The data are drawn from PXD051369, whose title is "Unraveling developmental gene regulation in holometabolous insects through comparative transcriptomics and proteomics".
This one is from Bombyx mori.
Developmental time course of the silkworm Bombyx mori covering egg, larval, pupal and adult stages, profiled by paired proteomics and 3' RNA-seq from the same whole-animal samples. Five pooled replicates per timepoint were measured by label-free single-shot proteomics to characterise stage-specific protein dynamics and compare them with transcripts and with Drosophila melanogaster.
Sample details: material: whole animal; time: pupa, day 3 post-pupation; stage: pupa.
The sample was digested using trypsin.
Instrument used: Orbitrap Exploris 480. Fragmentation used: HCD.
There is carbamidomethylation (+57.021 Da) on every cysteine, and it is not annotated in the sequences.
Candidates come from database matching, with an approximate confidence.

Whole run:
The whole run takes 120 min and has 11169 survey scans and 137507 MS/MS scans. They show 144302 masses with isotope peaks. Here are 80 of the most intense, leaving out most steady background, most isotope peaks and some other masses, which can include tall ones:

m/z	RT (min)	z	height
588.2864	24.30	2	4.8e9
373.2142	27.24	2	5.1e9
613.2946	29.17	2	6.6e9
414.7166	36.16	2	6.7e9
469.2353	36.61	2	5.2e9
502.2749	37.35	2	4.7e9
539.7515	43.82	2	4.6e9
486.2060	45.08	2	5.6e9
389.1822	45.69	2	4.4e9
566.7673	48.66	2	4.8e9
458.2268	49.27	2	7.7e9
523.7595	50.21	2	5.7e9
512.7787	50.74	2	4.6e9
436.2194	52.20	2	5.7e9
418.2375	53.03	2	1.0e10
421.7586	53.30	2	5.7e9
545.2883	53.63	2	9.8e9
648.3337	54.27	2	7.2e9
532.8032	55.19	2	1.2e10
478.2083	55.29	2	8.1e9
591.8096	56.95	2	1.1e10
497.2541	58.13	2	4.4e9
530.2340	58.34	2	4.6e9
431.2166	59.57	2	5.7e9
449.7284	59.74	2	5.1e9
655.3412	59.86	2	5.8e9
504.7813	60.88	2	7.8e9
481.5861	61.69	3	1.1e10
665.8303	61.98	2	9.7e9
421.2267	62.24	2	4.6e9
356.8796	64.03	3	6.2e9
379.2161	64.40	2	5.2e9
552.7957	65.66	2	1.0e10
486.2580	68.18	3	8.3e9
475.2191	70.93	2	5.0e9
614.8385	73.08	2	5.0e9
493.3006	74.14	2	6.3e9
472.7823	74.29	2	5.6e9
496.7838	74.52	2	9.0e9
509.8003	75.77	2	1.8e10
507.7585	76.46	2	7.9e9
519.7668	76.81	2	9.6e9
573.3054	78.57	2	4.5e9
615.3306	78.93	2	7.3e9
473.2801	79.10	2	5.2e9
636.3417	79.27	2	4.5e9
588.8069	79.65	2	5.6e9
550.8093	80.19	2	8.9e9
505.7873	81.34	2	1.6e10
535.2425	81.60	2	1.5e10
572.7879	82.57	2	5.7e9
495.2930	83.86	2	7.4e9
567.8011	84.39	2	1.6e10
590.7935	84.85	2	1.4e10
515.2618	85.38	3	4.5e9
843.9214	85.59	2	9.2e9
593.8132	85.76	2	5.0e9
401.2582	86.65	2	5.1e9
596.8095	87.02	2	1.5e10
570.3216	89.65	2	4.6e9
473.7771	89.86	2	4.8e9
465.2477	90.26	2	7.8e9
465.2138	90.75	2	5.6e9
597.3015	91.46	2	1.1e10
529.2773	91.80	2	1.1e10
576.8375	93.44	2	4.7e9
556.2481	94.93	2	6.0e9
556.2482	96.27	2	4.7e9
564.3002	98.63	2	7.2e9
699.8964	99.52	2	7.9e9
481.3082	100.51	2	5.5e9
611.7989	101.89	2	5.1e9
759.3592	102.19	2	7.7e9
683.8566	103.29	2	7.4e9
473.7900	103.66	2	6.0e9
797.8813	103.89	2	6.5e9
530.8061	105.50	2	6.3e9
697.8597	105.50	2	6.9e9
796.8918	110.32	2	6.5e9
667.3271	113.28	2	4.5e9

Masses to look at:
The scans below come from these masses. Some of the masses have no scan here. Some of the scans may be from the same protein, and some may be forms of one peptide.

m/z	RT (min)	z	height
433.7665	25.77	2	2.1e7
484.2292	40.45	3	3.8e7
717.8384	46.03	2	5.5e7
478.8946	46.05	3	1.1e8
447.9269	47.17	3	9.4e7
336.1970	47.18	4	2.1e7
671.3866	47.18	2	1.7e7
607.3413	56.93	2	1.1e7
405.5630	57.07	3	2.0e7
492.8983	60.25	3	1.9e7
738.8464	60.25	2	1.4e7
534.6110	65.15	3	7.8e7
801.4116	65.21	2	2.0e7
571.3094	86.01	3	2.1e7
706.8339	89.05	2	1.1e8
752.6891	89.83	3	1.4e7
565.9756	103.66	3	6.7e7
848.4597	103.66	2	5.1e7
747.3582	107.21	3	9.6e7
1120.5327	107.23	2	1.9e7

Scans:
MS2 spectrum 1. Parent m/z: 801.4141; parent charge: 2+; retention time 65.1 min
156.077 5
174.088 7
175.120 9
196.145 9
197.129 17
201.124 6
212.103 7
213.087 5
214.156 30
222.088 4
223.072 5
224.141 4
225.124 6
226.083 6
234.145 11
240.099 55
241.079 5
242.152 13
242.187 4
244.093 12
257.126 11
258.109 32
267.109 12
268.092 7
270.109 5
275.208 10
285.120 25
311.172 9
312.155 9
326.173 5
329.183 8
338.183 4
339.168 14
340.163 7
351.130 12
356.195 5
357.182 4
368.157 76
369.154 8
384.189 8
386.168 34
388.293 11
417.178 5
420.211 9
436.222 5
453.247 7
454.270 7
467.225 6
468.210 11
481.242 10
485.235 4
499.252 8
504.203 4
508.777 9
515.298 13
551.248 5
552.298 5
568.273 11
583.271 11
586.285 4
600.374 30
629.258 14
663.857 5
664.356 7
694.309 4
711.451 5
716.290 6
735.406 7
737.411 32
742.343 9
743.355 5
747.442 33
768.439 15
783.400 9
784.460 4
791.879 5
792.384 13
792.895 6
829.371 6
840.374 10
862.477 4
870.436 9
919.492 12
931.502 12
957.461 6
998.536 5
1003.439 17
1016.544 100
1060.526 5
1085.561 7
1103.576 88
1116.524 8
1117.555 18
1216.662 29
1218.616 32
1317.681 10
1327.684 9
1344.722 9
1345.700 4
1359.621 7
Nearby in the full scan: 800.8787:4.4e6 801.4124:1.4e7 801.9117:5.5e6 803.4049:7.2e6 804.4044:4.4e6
Peptide matches:
  EQQISPGDFPDIKK (very high)
What each peak is: {"y2": 275.208, "y3": 388.293, "y5": 600.374, "y6": 747.442, "y7": 862.477, "y8": 919.492, "y9": 1016.544, "y9++": 508.777, "y10": 1103.576, "y11": 1216.662, "y12": 1344.722, "b2": 258.109, "b3": 386.168, "b4": 499.252, "b5": 586.285, "y9-H2O": 998.536, "y10-H2O": 1085.561, "y12-NH3": 1327.684, "y12-H2O++": 663.857, "y12-NH3++": 664.356, "b2-H2O": 240.099, "b3-H2O": 368.157, "b4-H2O": 481.242, "b5-H2O": 568.273, "precursor-NH3++": 792.895, "internal IS": 201.124, "internal PD": 213.087, "internal QI-CO": 214.156, "internal QI": 242.152, "internal IK": 242.187, "internal QQ": 257.126, "internal PGD": 270.109, "internal QIS-H2O": 311.172, "internal PDI": 326.173, "internal QIS": 329.183, "internal PGDF": 417.178, "internal PDIK": 454.270, "internal PGDFPD": 629.258}

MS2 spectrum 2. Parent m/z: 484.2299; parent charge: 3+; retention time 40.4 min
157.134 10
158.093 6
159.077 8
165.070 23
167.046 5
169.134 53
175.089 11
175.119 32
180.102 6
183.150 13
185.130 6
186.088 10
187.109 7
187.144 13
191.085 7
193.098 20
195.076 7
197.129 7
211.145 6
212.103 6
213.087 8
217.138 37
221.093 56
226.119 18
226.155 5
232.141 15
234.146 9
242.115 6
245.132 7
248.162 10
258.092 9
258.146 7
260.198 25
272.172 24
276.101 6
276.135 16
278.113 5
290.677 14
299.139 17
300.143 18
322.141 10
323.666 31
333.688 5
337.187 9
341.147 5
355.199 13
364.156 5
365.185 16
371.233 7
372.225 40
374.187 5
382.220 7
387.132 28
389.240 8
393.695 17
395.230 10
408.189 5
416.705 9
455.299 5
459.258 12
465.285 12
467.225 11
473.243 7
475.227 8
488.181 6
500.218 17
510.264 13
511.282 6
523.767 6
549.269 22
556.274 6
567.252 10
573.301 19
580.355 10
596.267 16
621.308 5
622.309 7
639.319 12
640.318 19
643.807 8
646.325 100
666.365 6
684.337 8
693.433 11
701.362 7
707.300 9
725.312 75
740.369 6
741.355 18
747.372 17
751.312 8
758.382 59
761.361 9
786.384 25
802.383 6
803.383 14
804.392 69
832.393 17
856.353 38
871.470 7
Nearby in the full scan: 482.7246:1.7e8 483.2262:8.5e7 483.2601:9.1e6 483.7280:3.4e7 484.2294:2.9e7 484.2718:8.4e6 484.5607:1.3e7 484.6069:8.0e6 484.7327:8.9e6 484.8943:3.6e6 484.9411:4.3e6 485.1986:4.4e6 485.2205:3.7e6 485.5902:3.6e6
Peptide matches:
  M(+15.99)QETLANHDFTK (high)
What each peak is: {"y2": 248.162, "y3": 395.230, "y4": 510.264, "y6": 761.361, "y7": 832.393, "y7++": 416.705, "y8++": 473.243, "y9++": 523.767, "b2": 276.101, "y7-NH3++": 408.189, "y11-NH3++": 643.807, "b2-CH4SO": 212.103, "b2-H2O": 258.092, "b3-CH4SO": 341.147, "b3-H2O": 387.132, "b4-H2O": 488.181}
Likely co-fragmented peptide: KPGSLPIGQNSPQK (3+, m/z 484.27): b2 226.155, y3 372.225, y4 459.258, y5 573.301, b7 693.433, y6 701.362, y7 758.382, y8 871.470

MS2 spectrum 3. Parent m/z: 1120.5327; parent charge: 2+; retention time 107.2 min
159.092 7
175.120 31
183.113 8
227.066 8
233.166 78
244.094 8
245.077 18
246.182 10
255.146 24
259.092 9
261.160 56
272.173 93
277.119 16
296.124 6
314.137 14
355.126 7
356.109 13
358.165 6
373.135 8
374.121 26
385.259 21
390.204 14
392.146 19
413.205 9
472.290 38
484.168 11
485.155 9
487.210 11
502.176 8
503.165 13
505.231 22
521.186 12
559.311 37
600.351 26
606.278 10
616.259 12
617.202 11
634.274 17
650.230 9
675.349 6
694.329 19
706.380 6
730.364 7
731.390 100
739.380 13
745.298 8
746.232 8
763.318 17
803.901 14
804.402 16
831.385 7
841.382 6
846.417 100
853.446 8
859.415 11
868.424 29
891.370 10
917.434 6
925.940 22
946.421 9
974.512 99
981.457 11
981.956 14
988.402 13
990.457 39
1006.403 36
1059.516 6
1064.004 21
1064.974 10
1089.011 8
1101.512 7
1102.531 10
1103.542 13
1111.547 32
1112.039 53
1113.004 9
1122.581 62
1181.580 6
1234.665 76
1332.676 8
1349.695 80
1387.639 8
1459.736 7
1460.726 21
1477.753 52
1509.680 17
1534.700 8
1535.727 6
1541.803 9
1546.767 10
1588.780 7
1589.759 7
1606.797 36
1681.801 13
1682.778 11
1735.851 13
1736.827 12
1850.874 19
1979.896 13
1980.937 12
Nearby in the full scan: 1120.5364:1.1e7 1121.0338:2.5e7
Peptide matches:
  LFEDEEQDLFKDMQSLPR (very high)
What each peak is: {"y1": 175.120, "y2": 272.173, "y3": 385.259, "y4": 472.290, "y5": 600.351, "y6": 731.390, "y7": 846.417, "y8": 974.512, "y10": 1234.665, "y11": 1349.695, "y11++": 675.349, "y12": 1477.753, "y12++": 739.380, "y13": 1606.797, "y13++": 803.901, "y14": 1735.851, "y14++": 868.424, "y15": 1850.874, "y15++": 925.940, "y16": 1979.896, "y16++": 990.457, "b2": 261.160, "b3": 390.204, "b4": 505.231, "b5": 634.274, "b6": 763.318, "b7": 891.370, "b8": 1006.403, "b12": 1509.680, "y2-NH3": 255.146, "y11-NH3": 1332.676, "y12-H2O": 1459.736, "y12-NH3": 1460.726, "y13-H2O": 1588.780, "y13-NH3": 1589.759, "y14-H2O++": 859.415, "y16-H2O++": 981.457, "b5-H2O": 616.259, "b8-H2O": 988.402, "a2": 233.166, "a5": 606.278, "internal ED-H2O": 227.066, "internal QD": 244.094, "internal ED": 245.077, "internal EE": 259.092, "internal FE": 277.119, "internal EQD-H2O": 355.126, "internal EDE-H2O": 356.109, "internal EQD": 373.135, "internal EDE": 374.121, "internal FED": 392.146, "internal DEEQ": 502.176, "internal EDEE": 503.165, "internal FEDE": 521.186, "y13++ isotope": 804.402, "y16-H2O++ isotope": 981.956}

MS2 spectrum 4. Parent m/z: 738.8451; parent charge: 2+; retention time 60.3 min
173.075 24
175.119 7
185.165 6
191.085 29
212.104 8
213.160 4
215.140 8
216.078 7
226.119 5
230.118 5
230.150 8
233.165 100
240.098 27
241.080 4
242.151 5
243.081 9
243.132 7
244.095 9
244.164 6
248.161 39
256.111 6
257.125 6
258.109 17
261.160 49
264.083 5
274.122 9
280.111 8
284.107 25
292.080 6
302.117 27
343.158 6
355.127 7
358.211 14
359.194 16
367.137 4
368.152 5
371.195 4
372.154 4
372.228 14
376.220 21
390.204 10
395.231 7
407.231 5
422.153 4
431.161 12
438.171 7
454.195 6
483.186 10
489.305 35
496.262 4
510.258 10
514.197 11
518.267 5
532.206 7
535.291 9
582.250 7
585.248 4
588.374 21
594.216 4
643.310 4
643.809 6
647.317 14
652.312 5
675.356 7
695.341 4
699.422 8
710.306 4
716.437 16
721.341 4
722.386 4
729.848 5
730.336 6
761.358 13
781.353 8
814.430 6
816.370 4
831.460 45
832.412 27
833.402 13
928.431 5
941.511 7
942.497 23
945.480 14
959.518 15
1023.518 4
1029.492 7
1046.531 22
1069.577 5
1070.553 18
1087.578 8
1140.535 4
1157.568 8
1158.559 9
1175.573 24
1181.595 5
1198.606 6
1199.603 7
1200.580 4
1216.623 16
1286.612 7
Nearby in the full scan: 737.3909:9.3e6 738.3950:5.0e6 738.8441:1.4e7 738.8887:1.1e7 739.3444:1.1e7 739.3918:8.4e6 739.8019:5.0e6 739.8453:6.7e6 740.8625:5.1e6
Relative to scan 2, this peptide measures about 26.01 Da heavier. Recurring here: that scan's y2, y3, y4 and y6. Shifted by that mass: scan 2's b2 to 302.117.
Peptide matches:
  (+42.01)-MQETLANHDFTK (high)
What each peak is: {"y2": 248.161, "y3": 395.231, "y4": 510.258, "y5": 647.317, "y6": 761.358, "y8": 945.480, "y9": 1046.531, "y10": 1175.573, "b2": 302.117, "b3": 431.161, "b4": 532.206, "y2-H2O": 230.150, "y9-NH3": 1029.492, "y10-H2O": 1157.568, "y11-NH3": 1286.612, "y11-H2O++": 643.310, "y11-NH3++": 643.809, "b2-H2O": 284.107, "b4-H2O": 514.197, "a2": 274.122, "precursor-H2O++": 729.848, "precursor-NH3++": 730.336, "internal NHD": 367.137, "internal ANHD": 438.171}

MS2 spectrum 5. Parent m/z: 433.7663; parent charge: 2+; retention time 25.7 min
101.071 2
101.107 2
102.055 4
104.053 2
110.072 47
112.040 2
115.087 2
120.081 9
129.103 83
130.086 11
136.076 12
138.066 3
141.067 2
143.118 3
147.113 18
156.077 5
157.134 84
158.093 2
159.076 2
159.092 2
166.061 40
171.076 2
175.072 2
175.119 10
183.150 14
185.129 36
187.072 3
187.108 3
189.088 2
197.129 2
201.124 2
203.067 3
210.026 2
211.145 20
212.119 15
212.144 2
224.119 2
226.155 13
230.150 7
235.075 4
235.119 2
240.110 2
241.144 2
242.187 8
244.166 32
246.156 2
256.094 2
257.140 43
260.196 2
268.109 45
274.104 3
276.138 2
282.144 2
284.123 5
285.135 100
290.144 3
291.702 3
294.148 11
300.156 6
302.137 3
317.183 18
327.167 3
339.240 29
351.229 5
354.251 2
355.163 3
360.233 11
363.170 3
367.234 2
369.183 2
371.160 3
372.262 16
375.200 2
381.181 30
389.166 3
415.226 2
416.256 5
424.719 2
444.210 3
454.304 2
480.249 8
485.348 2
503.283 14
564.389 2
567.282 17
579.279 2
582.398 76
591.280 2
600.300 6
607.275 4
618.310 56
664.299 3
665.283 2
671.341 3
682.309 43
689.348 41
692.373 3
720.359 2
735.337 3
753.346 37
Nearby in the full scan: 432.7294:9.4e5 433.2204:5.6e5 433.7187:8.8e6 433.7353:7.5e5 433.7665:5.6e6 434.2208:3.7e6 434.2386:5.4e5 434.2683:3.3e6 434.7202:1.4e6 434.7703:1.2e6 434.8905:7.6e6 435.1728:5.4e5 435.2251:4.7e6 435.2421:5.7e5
Peptide matches:
  FHPLKPK (very high)
What each peak is: {"y1": 147.113, "y2": 244.166, "y3": 372.262, "y4": 485.348, "y5": 582.398, "y5++": 291.702, "y6++": 360.233, "b2": 285.135, "y1-H2O": 129.103, "y1-NH3": 130.086, "y2-H2O": 226.155, "y3-H2O": 354.251, "a2": 257.140, "internal PLK": 339.240, "immonium K": 101.107, "immonium H": 110.072, "immonium F": 120.081}
Likely co-fragmented peptide: LADSVSM(+15.99)K (2+, m/z 433.72): b2 185.129, y2 294.148, b3 300.156, y3 381.181, y4 480.249, y5 567.282, y6 682.309, y7 753.346

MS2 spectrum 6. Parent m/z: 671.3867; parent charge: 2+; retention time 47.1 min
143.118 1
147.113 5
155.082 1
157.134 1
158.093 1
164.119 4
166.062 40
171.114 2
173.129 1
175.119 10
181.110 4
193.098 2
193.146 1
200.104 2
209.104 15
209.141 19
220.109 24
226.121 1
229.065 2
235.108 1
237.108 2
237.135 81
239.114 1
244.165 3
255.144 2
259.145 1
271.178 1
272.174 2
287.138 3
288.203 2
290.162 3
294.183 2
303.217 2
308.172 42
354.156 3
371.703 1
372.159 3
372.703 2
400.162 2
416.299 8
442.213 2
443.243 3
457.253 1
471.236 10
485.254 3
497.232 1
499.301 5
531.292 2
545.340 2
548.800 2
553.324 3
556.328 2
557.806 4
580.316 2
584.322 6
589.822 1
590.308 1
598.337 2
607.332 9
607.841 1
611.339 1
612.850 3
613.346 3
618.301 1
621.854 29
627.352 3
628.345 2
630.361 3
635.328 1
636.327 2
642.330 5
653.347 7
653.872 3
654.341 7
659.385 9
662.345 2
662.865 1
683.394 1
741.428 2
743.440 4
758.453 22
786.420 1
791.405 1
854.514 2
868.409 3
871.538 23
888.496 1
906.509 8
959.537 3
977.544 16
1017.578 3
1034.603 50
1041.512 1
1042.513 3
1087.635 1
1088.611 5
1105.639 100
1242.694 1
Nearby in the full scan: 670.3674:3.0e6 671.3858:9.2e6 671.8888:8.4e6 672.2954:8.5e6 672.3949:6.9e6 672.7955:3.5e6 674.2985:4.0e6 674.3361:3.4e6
Peptide matches:
  VHAYIVNELRK (very high)
What each peak is: {"y1": 147.113, "y2": 303.217, "y3": 416.299, "y4": 545.340, "y5": 659.385, "y6": 758.453, "y7": 871.538, "y8": 1034.603, "y9": 1105.639, "y9++": 553.324, "y10": 1242.694, "y10++": 621.854, "b2": 237.135, "b3": 308.172, "b4": 471.236, "b5": 584.322, "b6": 683.394, "b10++": 598.337, "y6-NH3": 741.428, "y7-NH3": 854.514, "y8-NH3": 1017.578, "y9-H2O": 1087.635, "y9-NH3": 1088.611, "y10-H2O++": 612.850, "y10-NH3++": 613.346, "b3-H2O": 290.162, "b10-NH3++": 589.822, "a2": 209.141, "a4": 443.243, "a5": 556.328, "internal HA-CO": 181.110, "internal HA": 209.104, "internal AY": 235.108, "internal HAYI": 485.254}

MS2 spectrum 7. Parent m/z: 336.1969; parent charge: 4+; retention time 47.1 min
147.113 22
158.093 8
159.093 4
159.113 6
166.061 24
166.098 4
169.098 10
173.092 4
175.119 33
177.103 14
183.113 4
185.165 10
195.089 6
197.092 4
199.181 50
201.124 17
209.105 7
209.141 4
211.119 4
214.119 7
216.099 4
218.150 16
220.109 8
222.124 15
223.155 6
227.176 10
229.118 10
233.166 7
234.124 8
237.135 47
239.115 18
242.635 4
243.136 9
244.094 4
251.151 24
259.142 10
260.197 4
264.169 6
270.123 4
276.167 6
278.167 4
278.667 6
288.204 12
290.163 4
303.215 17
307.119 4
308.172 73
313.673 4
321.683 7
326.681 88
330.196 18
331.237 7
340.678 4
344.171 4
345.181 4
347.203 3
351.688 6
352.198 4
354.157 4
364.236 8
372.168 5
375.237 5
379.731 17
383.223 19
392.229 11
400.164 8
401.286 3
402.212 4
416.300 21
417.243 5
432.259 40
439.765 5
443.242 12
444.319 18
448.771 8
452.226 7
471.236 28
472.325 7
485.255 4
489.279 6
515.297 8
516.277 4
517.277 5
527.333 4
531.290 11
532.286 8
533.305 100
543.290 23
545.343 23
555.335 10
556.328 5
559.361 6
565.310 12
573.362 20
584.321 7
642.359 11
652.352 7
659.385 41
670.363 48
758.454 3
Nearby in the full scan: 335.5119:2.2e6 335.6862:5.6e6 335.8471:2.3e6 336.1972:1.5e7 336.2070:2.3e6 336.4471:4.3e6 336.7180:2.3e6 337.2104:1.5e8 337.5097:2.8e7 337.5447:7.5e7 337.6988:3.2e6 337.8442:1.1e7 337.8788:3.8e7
Same neutral mass as scan 6, at another charge and at about the same time. The peaks in common include scan 6's b4, b5, y1, y2, y3, y4, y5 and y6.
Peptide matches:
  VHAYIVNELRK (very high)
What each peak is: {"y1": 147.113, "y2": 303.215, "y3": 416.300, "y4": 545.343, "y5": 659.385, "y5++": 330.196, "y6": 758.454, "y6++": 379.731, "b2": 237.135, "b3": 308.172, "b4": 471.236, "b5": 584.321, "y4-H2O": 527.333, "y4-H2O++": 264.169, "y5-NH3": 642.359, "y5-NH3++": 321.683, "b3-H2O": 290.163, "a2": 209.141, "a4": 443.242, "a5": 556.328, "internal HAY": 372.168, "internal HAYI": 485.255}

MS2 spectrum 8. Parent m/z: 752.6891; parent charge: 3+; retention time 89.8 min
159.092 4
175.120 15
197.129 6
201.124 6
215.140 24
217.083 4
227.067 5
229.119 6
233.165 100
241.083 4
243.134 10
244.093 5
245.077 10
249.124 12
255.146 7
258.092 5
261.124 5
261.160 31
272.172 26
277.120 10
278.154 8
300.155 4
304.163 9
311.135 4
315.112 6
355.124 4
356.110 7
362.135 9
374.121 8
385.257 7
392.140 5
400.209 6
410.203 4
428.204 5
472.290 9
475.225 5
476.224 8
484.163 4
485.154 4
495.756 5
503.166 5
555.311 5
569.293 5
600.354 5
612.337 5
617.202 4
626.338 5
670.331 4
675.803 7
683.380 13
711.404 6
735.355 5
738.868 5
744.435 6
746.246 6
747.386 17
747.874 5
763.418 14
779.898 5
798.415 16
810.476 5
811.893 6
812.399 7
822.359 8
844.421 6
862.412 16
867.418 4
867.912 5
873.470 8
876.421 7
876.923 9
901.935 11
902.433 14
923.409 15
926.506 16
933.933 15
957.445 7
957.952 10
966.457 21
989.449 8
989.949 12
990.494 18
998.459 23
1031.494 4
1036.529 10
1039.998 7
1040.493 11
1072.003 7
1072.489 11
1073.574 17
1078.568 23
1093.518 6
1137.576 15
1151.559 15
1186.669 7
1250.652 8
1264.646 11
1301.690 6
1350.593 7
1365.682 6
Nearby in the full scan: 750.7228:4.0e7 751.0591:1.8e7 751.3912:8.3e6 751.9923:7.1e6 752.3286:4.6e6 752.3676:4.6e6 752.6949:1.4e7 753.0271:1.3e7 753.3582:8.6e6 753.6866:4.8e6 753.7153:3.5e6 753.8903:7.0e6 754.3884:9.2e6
Compared with scan 3, this peptide measures about 15.99 Da heavier. The peaks in common include that scan's b2, y1, y2, y3, y4 and y5. Shifted by that mass, divided by the ion's charge: scan 3's y6 to 747.386, y7 to 862.412, y10 to 1250.652, y11 to 1365.682, y13++ to 811.893.
Peptide matches:
  LFEDEEQDLFKDM(+15.99)QSLPR (very high)
What each peak is: {"y1": 175.120, "y2": 272.172, "y3": 385.257, "y4": 472.290, "y5": 600.354, "y6": 747.386, "y7": 862.412, "y8++": 495.756, "y9": 1137.576, "y9++": 569.293, "y10": 1250.652, "y11": 1365.682, "y13++": 811.893, "y14++": 876.421, "y15++": 933.933, "y16++": 998.459, "y17++": 1072.003, "b2": 261.160, "y2-NH3": 255.146, "y7-CH4SO": 798.415, "y8-CH4SO": 926.506, "y9-CH4SO": 1073.574, "y10-CH4SO": 1186.669, "y11-CH4SO": 1301.690, "y12-NH3++": 738.868, "y13-CH4SO++": 779.898, "y14-CH4SO++": 844.421, "y14-H2O++": 867.418, "y14-NH3++": 867.912, "y15-CH4SO++": 901.935, "y16-CH4SO++": 966.457, "y16-H2O++": 989.449, "y16-NH3++": 989.949, "y17-CH4SO++": 1039.998, "a2": 233.165, "internal EDE-H2O": 356.110, "internal EDE": 374.121, "internal EDEE": 503.166, "y13++ isotope": 812.399, "y14++ isotope": 876.923, "y15-CH4SO++ isotope": 902.433, "y17-CH4SO++ isotope": 1040.493}

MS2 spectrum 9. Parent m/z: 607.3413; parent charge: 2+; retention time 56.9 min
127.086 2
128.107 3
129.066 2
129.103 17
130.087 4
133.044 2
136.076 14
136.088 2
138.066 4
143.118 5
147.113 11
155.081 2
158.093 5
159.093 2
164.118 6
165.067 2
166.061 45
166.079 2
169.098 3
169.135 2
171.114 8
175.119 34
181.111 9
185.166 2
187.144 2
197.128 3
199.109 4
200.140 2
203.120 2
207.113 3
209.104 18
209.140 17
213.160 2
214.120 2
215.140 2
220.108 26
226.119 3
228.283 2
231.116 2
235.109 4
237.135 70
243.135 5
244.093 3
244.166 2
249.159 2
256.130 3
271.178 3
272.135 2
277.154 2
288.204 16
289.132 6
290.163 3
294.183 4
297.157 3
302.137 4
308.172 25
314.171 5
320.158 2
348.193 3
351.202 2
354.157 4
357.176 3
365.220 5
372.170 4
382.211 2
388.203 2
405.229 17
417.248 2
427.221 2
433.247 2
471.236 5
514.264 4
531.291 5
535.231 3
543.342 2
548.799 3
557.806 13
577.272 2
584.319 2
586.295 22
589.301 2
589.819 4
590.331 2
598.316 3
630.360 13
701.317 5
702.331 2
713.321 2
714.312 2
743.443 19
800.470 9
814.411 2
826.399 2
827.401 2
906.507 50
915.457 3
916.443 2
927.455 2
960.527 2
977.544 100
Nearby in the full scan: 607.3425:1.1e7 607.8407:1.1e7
Compared with scan 7, the neutral mass is about 128.09 Da lighter. Recurring here: that scan's b2, b3, b4 and b5. Shifted by that mass: that scan's y2 to 175.119 (y1 here), y3 to 288.204 (y2 here), y4 to 417.248 (y3 here), y5 to 531.291 (y4 here), y6 to 630.360 (y5 here).
Peptide matches:
  VHAYIVNELR (very high)
What each peak is: {"y1": 175.119, "y2": 288.204, "y3": 417.248, "y4": 531.291, "y5": 630.360, "y6": 743.443, "y7": 906.507, "y8": 977.544, "y9++": 557.806, "b2": 237.135, "b3": 308.172, "b4": 471.236, "b5": 584.319, "y1-NH3": 158.093, "y2-NH3": 271.178, "y4-NH3": 514.264, "y9-H2O++": 548.799, "b3-H2O": 290.163, "a2": 209.140, "internal IV-CO": 185.166, "internal AY-CO": 207.113, "internal HA": 209.104, "internal IV": 213.160, "internal VN": 214.120, "internal EL-CO": 215.140, "internal AY": 235.109, "internal EL": 243.135, "internal NE": 244.093, "internal YI-CO": 249.159, "internal YI": 277.154, "internal AYI": 348.193, "internal NEL": 357.176, "internal HAY": 372.170, "immonium Y": 136.076}

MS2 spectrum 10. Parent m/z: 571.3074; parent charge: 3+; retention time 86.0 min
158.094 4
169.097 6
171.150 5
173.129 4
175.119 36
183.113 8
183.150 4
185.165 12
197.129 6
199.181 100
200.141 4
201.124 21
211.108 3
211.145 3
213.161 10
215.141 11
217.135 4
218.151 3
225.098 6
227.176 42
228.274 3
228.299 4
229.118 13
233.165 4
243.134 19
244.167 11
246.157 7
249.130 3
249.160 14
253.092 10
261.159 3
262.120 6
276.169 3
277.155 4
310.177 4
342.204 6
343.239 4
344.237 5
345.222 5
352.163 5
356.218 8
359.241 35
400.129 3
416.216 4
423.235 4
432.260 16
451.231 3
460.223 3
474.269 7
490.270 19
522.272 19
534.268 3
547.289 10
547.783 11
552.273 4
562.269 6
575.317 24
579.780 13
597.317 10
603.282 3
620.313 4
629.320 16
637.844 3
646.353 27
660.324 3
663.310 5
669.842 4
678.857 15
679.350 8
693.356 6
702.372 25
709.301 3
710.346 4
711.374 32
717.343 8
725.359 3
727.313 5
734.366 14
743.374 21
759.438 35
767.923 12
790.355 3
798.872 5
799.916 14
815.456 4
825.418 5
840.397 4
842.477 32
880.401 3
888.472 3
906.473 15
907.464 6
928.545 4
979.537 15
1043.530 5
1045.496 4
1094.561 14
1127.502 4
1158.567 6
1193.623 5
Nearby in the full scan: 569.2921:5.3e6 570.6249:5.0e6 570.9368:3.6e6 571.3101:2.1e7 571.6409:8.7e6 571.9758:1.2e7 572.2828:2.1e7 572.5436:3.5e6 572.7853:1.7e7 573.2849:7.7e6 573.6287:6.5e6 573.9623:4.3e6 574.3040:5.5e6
Peptide matches:
  LLEVVDHM(+15.99)LATDIAR (very high)
What each peak is: {"y1": 175.119, "y2": 246.157, "y3": 359.241, "y4": 474.269, "y5": 575.317, "y6": 646.353, "y7": 759.438, "y8": 906.473, "y9": 1043.530, "y9++": 522.272, "y10": 1158.567, "y10++": 579.780, "y11++": 629.320, "y12++": 678.857, "y13++": 743.374, "y14++": 799.916, "b2": 227.176, "b3": 356.218, "y1-NH3": 158.094, "y8-CH4SO": 842.477, "y9-CH4SO": 979.537, "y9-CH4SO++": 490.270, "y10-CH4SO": 1094.561, "y10-CH4SO++": 547.783, "y11-CH4SO": 1193.623, "y11-CH4SO++": 597.317, "y11-H2O++": 620.313, "y12-H2O++": 669.842, "y13-CH4SO++": 711.374, "y13-H2O++": 734.366, "a2": 199.181, "internal EV-CO": 201.124, "internal EV-H2O": 211.108, "internal LE-CO": 215.141, "internal DH-CO": 225.098, "internal EV": 229.118, "internal LE": 243.134, "internal DH": 253.092, "internal LEV": 342.204, "internal VDH": 352.163, "internal DHM(+15.99)": 400.129, "internal VVDH": 451.231}

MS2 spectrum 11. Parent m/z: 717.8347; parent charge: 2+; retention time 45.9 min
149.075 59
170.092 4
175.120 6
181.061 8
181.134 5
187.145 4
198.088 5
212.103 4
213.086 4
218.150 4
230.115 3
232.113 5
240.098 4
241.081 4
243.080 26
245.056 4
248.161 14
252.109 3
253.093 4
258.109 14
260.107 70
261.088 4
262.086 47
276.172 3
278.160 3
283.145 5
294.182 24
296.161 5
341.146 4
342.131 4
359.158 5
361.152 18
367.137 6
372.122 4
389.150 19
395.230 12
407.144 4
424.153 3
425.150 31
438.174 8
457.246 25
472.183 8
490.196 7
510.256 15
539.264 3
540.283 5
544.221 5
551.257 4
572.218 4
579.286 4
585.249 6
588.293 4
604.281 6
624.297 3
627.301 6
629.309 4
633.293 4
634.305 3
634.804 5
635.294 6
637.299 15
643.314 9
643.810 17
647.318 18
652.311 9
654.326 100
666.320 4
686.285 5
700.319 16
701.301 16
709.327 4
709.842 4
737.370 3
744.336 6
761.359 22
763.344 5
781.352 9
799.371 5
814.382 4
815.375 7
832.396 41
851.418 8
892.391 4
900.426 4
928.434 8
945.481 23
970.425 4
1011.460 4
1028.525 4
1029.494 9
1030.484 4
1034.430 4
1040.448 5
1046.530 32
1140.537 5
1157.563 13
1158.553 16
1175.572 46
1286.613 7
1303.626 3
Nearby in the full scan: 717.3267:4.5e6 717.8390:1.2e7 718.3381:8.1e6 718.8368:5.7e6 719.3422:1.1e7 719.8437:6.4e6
Relative to scan 2, this peptide measures about 16.01 Da lighter. Shared peaks include that scan's y2, y3, y4, y6 and y7.
Peptide matches:
  MQETLANHDFTK (high)
What each peak is: {"y2": 248.161, "y3": 395.230, "y4": 510.256, "y5": 647.318, "y6": 761.359, "y7": 832.396, "y8": 945.481, "y9": 1046.530, "y10": 1175.572, "y10++": 588.293, "y11": 1303.626, "b2": 260.107, "b3": 389.150, "b4": 490.196, "b9": 1040.448, "y5-H2O": 629.309, "y6-NH3": 744.336, "y7-H2O": 814.382, "y7-NH3": 815.375, "y9-H2O": 1028.525, "y9-NH3": 1029.494, "y10-H2O": 1157.563, "y10-NH3": 1158.553, "y10-H2O++": 579.286, "y11-NH3": 1286.613, "y11-H2O++": 643.314, "y11-NH3++": 643.810, "b2-NH3": 243.080, "b3-NH3": 372.122, "b4-H2O": 472.183, "a2": 232.113, "a3": 361.152, "precursor-NH3++": 709.327, "internal QE-CO": 230.115, "internal QE-H2O": 240.098, "internal NH": 252.109, "internal HD": 253.093, "internal QE": 258.109, "internal QET-H2O": 341.146, "internal QET": 359.158, "internal NHD": 367.137, "internal ANHD": 438.174}

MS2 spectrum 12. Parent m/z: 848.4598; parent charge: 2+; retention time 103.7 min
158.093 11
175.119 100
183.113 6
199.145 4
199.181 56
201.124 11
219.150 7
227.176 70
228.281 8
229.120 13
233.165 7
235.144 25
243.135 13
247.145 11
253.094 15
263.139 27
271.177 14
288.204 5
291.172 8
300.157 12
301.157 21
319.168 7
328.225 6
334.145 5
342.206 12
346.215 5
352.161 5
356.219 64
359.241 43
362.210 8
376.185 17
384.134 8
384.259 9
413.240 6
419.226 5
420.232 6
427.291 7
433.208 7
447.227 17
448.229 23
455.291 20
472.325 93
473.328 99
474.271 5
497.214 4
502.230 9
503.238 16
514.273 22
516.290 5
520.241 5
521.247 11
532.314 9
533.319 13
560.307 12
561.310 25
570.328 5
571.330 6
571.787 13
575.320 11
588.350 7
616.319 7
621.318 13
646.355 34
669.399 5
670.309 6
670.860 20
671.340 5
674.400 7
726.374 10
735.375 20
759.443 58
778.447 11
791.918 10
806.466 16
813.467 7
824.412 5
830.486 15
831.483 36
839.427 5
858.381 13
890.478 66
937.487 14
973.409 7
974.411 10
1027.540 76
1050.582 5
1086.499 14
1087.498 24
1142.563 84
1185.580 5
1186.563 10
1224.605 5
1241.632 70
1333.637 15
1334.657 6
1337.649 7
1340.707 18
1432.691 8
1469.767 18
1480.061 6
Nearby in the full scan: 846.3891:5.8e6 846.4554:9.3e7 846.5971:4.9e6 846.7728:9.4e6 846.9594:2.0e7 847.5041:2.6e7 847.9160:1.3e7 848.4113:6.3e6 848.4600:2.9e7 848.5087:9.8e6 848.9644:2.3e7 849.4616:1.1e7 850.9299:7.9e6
Against scan 10, this peptide measures about 16.00 Da lighter. Shared peaks include scan 10's b2, b3, y1, y3, y4, y5, y6 and y7. Moved by the same mass, divided by the ion's charge: scan 10's y8 to 890.478, y9 to 1027.540, y9++ to 514.273, y10 to 1142.563, y10++ to 571.787.
Peptide matches:
  LLEVVDHMLATDIAR (very high)
What each peak is: {"y1": 175.119, "y3": 359.241, "y4": 474.271, "y5": 575.320, "y6": 646.355, "y7": 759.443, "y8": 890.478, "y9": 1027.540, "y9++": 514.273, "y10": 1142.563, "y10++": 571.787, "y11": 1241.632, "y11++": 621.318, "y12": 1340.707, "y12++": 670.860, "y13": 1469.767, "y13++": 735.375, "y14++": 791.918, "b2": 227.176, "b3": 356.219, "b4": 455.291, "b8": 937.487, "b9": 1050.582, "b10++": 561.310, "y1-NH3": 158.093, "y11-NH3": 1224.605, "y13-H2O++": 726.374, "a2": 199.181, "a3": 328.225, "a4": 427.291, "internal VV": 199.145, "internal EV-CO": 201.124, "internal EV": 229.120, "internal LE": 243.135, "internal DH": 253.094, "internal DIA": 300.157, "internal LEV": 342.206, "internal VDH": 352.161, "internal DHM": 384.134}
Likely co-fragmented peptide: YVVFVLDTSGSMYGR (2+, m/z 847.42): b2 263.139, b3 362.210, y8 858.381, y9 973.409, y10 1086.499

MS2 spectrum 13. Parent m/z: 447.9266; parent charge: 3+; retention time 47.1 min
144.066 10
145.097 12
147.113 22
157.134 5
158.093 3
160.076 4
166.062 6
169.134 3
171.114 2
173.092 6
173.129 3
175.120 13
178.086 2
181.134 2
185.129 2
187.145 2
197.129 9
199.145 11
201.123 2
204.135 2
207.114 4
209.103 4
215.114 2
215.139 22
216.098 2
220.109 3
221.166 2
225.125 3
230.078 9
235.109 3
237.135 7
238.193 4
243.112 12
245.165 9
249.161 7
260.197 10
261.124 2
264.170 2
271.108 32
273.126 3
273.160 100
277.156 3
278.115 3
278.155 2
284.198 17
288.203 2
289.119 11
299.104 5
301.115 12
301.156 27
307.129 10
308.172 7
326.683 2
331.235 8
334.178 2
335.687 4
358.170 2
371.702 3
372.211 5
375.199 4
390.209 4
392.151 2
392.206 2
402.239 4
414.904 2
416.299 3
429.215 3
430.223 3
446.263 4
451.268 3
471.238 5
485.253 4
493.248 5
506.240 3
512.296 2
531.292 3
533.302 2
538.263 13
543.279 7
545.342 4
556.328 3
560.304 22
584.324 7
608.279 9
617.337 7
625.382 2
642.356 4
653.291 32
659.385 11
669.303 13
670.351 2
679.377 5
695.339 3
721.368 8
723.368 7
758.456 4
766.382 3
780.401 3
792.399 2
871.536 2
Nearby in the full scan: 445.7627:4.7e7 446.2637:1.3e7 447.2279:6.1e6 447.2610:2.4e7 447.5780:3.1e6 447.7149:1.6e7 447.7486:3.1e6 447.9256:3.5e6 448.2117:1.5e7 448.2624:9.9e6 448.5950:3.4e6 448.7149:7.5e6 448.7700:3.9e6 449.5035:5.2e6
The same neutral mass as scan 7, in a different charge state and at about the same time. Shared peaks include scan 7's b3, b4, b5, y1, y3, y4, y5 and y6.
Peptide matches:
  VHAYIVNELRK (high)
What each peak is: {"y1": 147.113, "y3": 416.299, "y4": 545.342, "y5": 659.385, "y6": 758.456, "y7": 871.536, "y10+++": 414.904, "b2": 237.135, "b3": 308.172, "b4": 471.238, "b5": 584.324, "y4-H2O++": 264.170, "y5-NH3": 642.356, "b7-NH3": 780.401, "a5": 556.328}

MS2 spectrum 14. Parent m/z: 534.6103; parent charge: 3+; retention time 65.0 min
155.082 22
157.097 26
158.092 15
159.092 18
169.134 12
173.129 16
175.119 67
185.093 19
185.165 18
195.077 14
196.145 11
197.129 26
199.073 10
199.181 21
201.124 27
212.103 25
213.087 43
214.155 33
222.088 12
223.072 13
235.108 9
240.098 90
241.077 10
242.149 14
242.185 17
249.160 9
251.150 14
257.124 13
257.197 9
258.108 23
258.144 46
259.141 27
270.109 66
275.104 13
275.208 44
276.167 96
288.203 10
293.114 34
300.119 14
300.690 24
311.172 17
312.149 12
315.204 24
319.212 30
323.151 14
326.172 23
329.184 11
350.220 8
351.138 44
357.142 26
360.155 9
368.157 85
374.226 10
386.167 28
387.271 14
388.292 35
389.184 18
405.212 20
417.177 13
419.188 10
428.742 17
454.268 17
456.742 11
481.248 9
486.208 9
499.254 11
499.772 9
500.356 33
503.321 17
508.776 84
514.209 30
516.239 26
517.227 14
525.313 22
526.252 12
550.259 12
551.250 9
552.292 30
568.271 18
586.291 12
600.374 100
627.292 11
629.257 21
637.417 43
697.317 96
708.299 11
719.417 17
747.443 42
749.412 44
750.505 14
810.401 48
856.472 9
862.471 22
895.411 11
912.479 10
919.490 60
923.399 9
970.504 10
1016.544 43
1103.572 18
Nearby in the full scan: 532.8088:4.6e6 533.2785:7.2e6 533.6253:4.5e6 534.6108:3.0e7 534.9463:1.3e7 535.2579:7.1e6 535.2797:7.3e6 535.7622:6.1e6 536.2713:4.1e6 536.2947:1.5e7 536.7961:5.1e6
The same neutral mass as scan 1, at another charge and at about the same time. Shared peaks include scan 1's y3, y5, y6, y7, y8, y9, y9++ and y10.
Peptide matches:
  EQQISPGDFPDIKK (very high)
What each peak is: {"y2": 275.208, "y3": 388.292, "y4": 503.321, "y5": 600.374, "y5++": 300.690, "y6": 747.443, "y6++": 374.226, "y7": 862.471, "y8": 919.490, "y9": 1016.544, "y9++": 508.776, "y10": 1103.572, "y10++": 552.292, "b2": 258.108, "b3": 386.167, "b4": 499.254, "b5": 586.291, "y2-H2O": 257.197, "y9-H2O++": 499.772, "b2-H2O": 240.098, "b3-H2O": 368.157, "b5-H2O": 568.271, "internal PGD": 270.109, "internal QIS-H2O": 311.172, "internal PDI": 326.172, "internal QIS": 329.184, "internal SPGD": 357.142, "internal DFP": 360.155, "internal PGDF": 417.177, "internal PDIK": 454.268, "internal PGDFPD": 629.257}

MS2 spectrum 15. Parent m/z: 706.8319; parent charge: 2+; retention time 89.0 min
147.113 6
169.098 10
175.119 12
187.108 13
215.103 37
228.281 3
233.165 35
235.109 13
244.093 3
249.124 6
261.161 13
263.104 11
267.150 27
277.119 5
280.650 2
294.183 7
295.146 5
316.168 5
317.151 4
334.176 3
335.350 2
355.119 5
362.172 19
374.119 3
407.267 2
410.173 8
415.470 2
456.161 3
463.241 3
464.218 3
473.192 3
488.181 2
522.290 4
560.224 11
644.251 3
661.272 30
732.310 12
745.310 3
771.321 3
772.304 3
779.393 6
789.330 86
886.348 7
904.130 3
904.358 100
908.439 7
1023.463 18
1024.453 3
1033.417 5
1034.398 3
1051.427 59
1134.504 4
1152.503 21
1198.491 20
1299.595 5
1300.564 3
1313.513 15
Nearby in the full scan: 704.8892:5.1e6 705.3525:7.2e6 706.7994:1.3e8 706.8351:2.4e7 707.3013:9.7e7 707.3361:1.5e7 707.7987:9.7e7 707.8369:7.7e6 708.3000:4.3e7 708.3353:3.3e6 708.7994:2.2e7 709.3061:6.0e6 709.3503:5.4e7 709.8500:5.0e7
Against scan 3, this peptide measures about 827.40 Da lighter. The peaks in common include that scan's b2. Shifted by that mass: that scan's y8 to 147.113 (y1 here), y10 to 407.267 (y3 here), y11 to 522.290 (y4 here), y13 to 779.393 (y6 here), y14 to 908.439 (y7 here).
Peptide matches:
  LFEDEEQDLFK (very high)
What each peak is: {"y1": 147.113, "y2": 294.183, "y3": 407.267, "y4": 522.290, "y6": 779.393, "y7": 908.439, "y8": 1023.463, "y9": 1152.503, "y10": 1299.595, "b2": 261.161, "y9-H2O": 1134.504, "b6-H2O": 745.310, "a2": 233.165}

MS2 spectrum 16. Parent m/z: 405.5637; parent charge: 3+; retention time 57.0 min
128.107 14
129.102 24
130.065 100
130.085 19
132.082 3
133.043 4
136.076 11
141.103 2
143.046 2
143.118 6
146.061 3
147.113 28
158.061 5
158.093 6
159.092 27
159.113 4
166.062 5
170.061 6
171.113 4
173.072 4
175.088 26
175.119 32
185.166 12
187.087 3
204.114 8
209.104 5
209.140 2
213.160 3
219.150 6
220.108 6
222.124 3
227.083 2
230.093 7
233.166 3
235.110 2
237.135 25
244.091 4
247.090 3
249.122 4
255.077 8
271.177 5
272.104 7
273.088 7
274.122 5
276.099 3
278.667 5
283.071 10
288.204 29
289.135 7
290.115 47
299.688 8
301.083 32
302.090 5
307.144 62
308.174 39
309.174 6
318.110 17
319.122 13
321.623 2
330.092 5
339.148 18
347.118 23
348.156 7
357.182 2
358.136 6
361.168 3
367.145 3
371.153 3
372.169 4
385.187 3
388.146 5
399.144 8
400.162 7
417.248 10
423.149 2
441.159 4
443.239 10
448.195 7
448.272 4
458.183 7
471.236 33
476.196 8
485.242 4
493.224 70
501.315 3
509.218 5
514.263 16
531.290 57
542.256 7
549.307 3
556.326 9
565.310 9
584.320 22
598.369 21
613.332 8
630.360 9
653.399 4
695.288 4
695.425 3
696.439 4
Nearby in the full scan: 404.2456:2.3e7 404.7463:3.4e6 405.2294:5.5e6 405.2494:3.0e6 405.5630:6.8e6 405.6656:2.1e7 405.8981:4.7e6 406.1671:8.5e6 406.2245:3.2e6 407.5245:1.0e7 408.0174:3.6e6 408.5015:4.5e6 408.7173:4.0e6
Peptide matches:
  VHAYIVNELR selected as M+1 (very high)
What each peak is: {"y1": 175.119, "y2": 288.204, "y3": 417.248, "y4": 531.290, "y5": 630.360, "b2": 237.135, "b3": 308.174, "b4": 471.236, "b5": 584.320, "y1-NH3": 158.093, "y2-NH3": 271.177, "y4-NH3": 514.263, "y5-NH3": 613.332, "a2": 209.140, "a4": 443.239, "a5": 556.326, "internal HAY": 372.169, "immonium Y": 136.076}

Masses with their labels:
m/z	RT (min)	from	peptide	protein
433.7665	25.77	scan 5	FHPLKPK	Achaete scute target 1 (A0A8R2ATZ6)
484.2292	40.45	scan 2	M(+15.99)QETLANHDFTK	Achaete scute target 1 (A0A8R2ATZ6)
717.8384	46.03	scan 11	MQETLANHDFTK	Achaete scute target 1 (A0A8R2ATZ6)
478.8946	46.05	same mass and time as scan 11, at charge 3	MQETLANHDFTK	Achaete scute target 1 (A0A8R2ATZ6)
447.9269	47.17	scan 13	VHAYIVNELRK	Achaete scute target 1 (A0A8R2ATZ6)
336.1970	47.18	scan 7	VHAYIVNELRK	Achaete scute target 1 (A0A8R2ATZ6)
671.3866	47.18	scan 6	VHAYIVNELRK	Achaete scute target 1 (A0A8R2ATZ6)
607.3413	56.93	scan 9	VHAYIVNELR	Achaete scute target 1 (A0A8R2ATZ6)
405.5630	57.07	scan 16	VHAYIVNELR selected as M+1	Achaete scute target 1 (A0A8R2ATZ6)
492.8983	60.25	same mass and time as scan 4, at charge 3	(+42.01)-MQETLANHDFTK	Achaete scute target 1 (A0A8R2ATZ6)
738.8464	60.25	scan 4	(+42.01)-MQETLANHDFTK	Achaete scute target 1 (A0A8R2ATZ6)
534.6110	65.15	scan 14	EQQISPGDFPDIKK	Achaete scute target 1 (A0A8R2ATZ6)
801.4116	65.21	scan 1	EQQISPGDFPDIKK	Achaete scute target 1 (A0A8R2ATZ6)
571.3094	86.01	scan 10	LLEVVDHM(+15.99)LATDIAR	Achaete scute target 1 (A0A8R2ATZ6)
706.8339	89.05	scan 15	LFEDEEQDLFK	Achaete scute target 1 (A0A8R2ATZ6)
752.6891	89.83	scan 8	LFEDEEQDLFKDM(+15.99)QSLPR	Achaete scute target 1 (A0A8R2ATZ6)
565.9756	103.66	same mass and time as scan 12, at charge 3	LLEVVDHMLATDIAR	Achaete scute target 1 (A0A8R2ATZ6)
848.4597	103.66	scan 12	LLEVVDHMLATDIAR	Achaete scute target 1 (A0A8R2ATZ6)
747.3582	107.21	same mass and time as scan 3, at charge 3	LFEDEEQDLFKDMQSLPR	Achaete scute target 1 (A0A8R2ATZ6)
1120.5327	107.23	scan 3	LFEDEEQDLFKDMQSLPR	Achaete scute target 1 (A0A8R2ATZ6)

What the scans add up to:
- Scans 1, 2, 3, 4, 5, 6, 7, 8, 9, 10, 11, 12, 13, 14, 15 and 16: 8 peptides of Achaete scute target 1 (A0A8R2ATZ6). These scans cover residues 267-284, 303-313 and 342-389 of its 532 residues.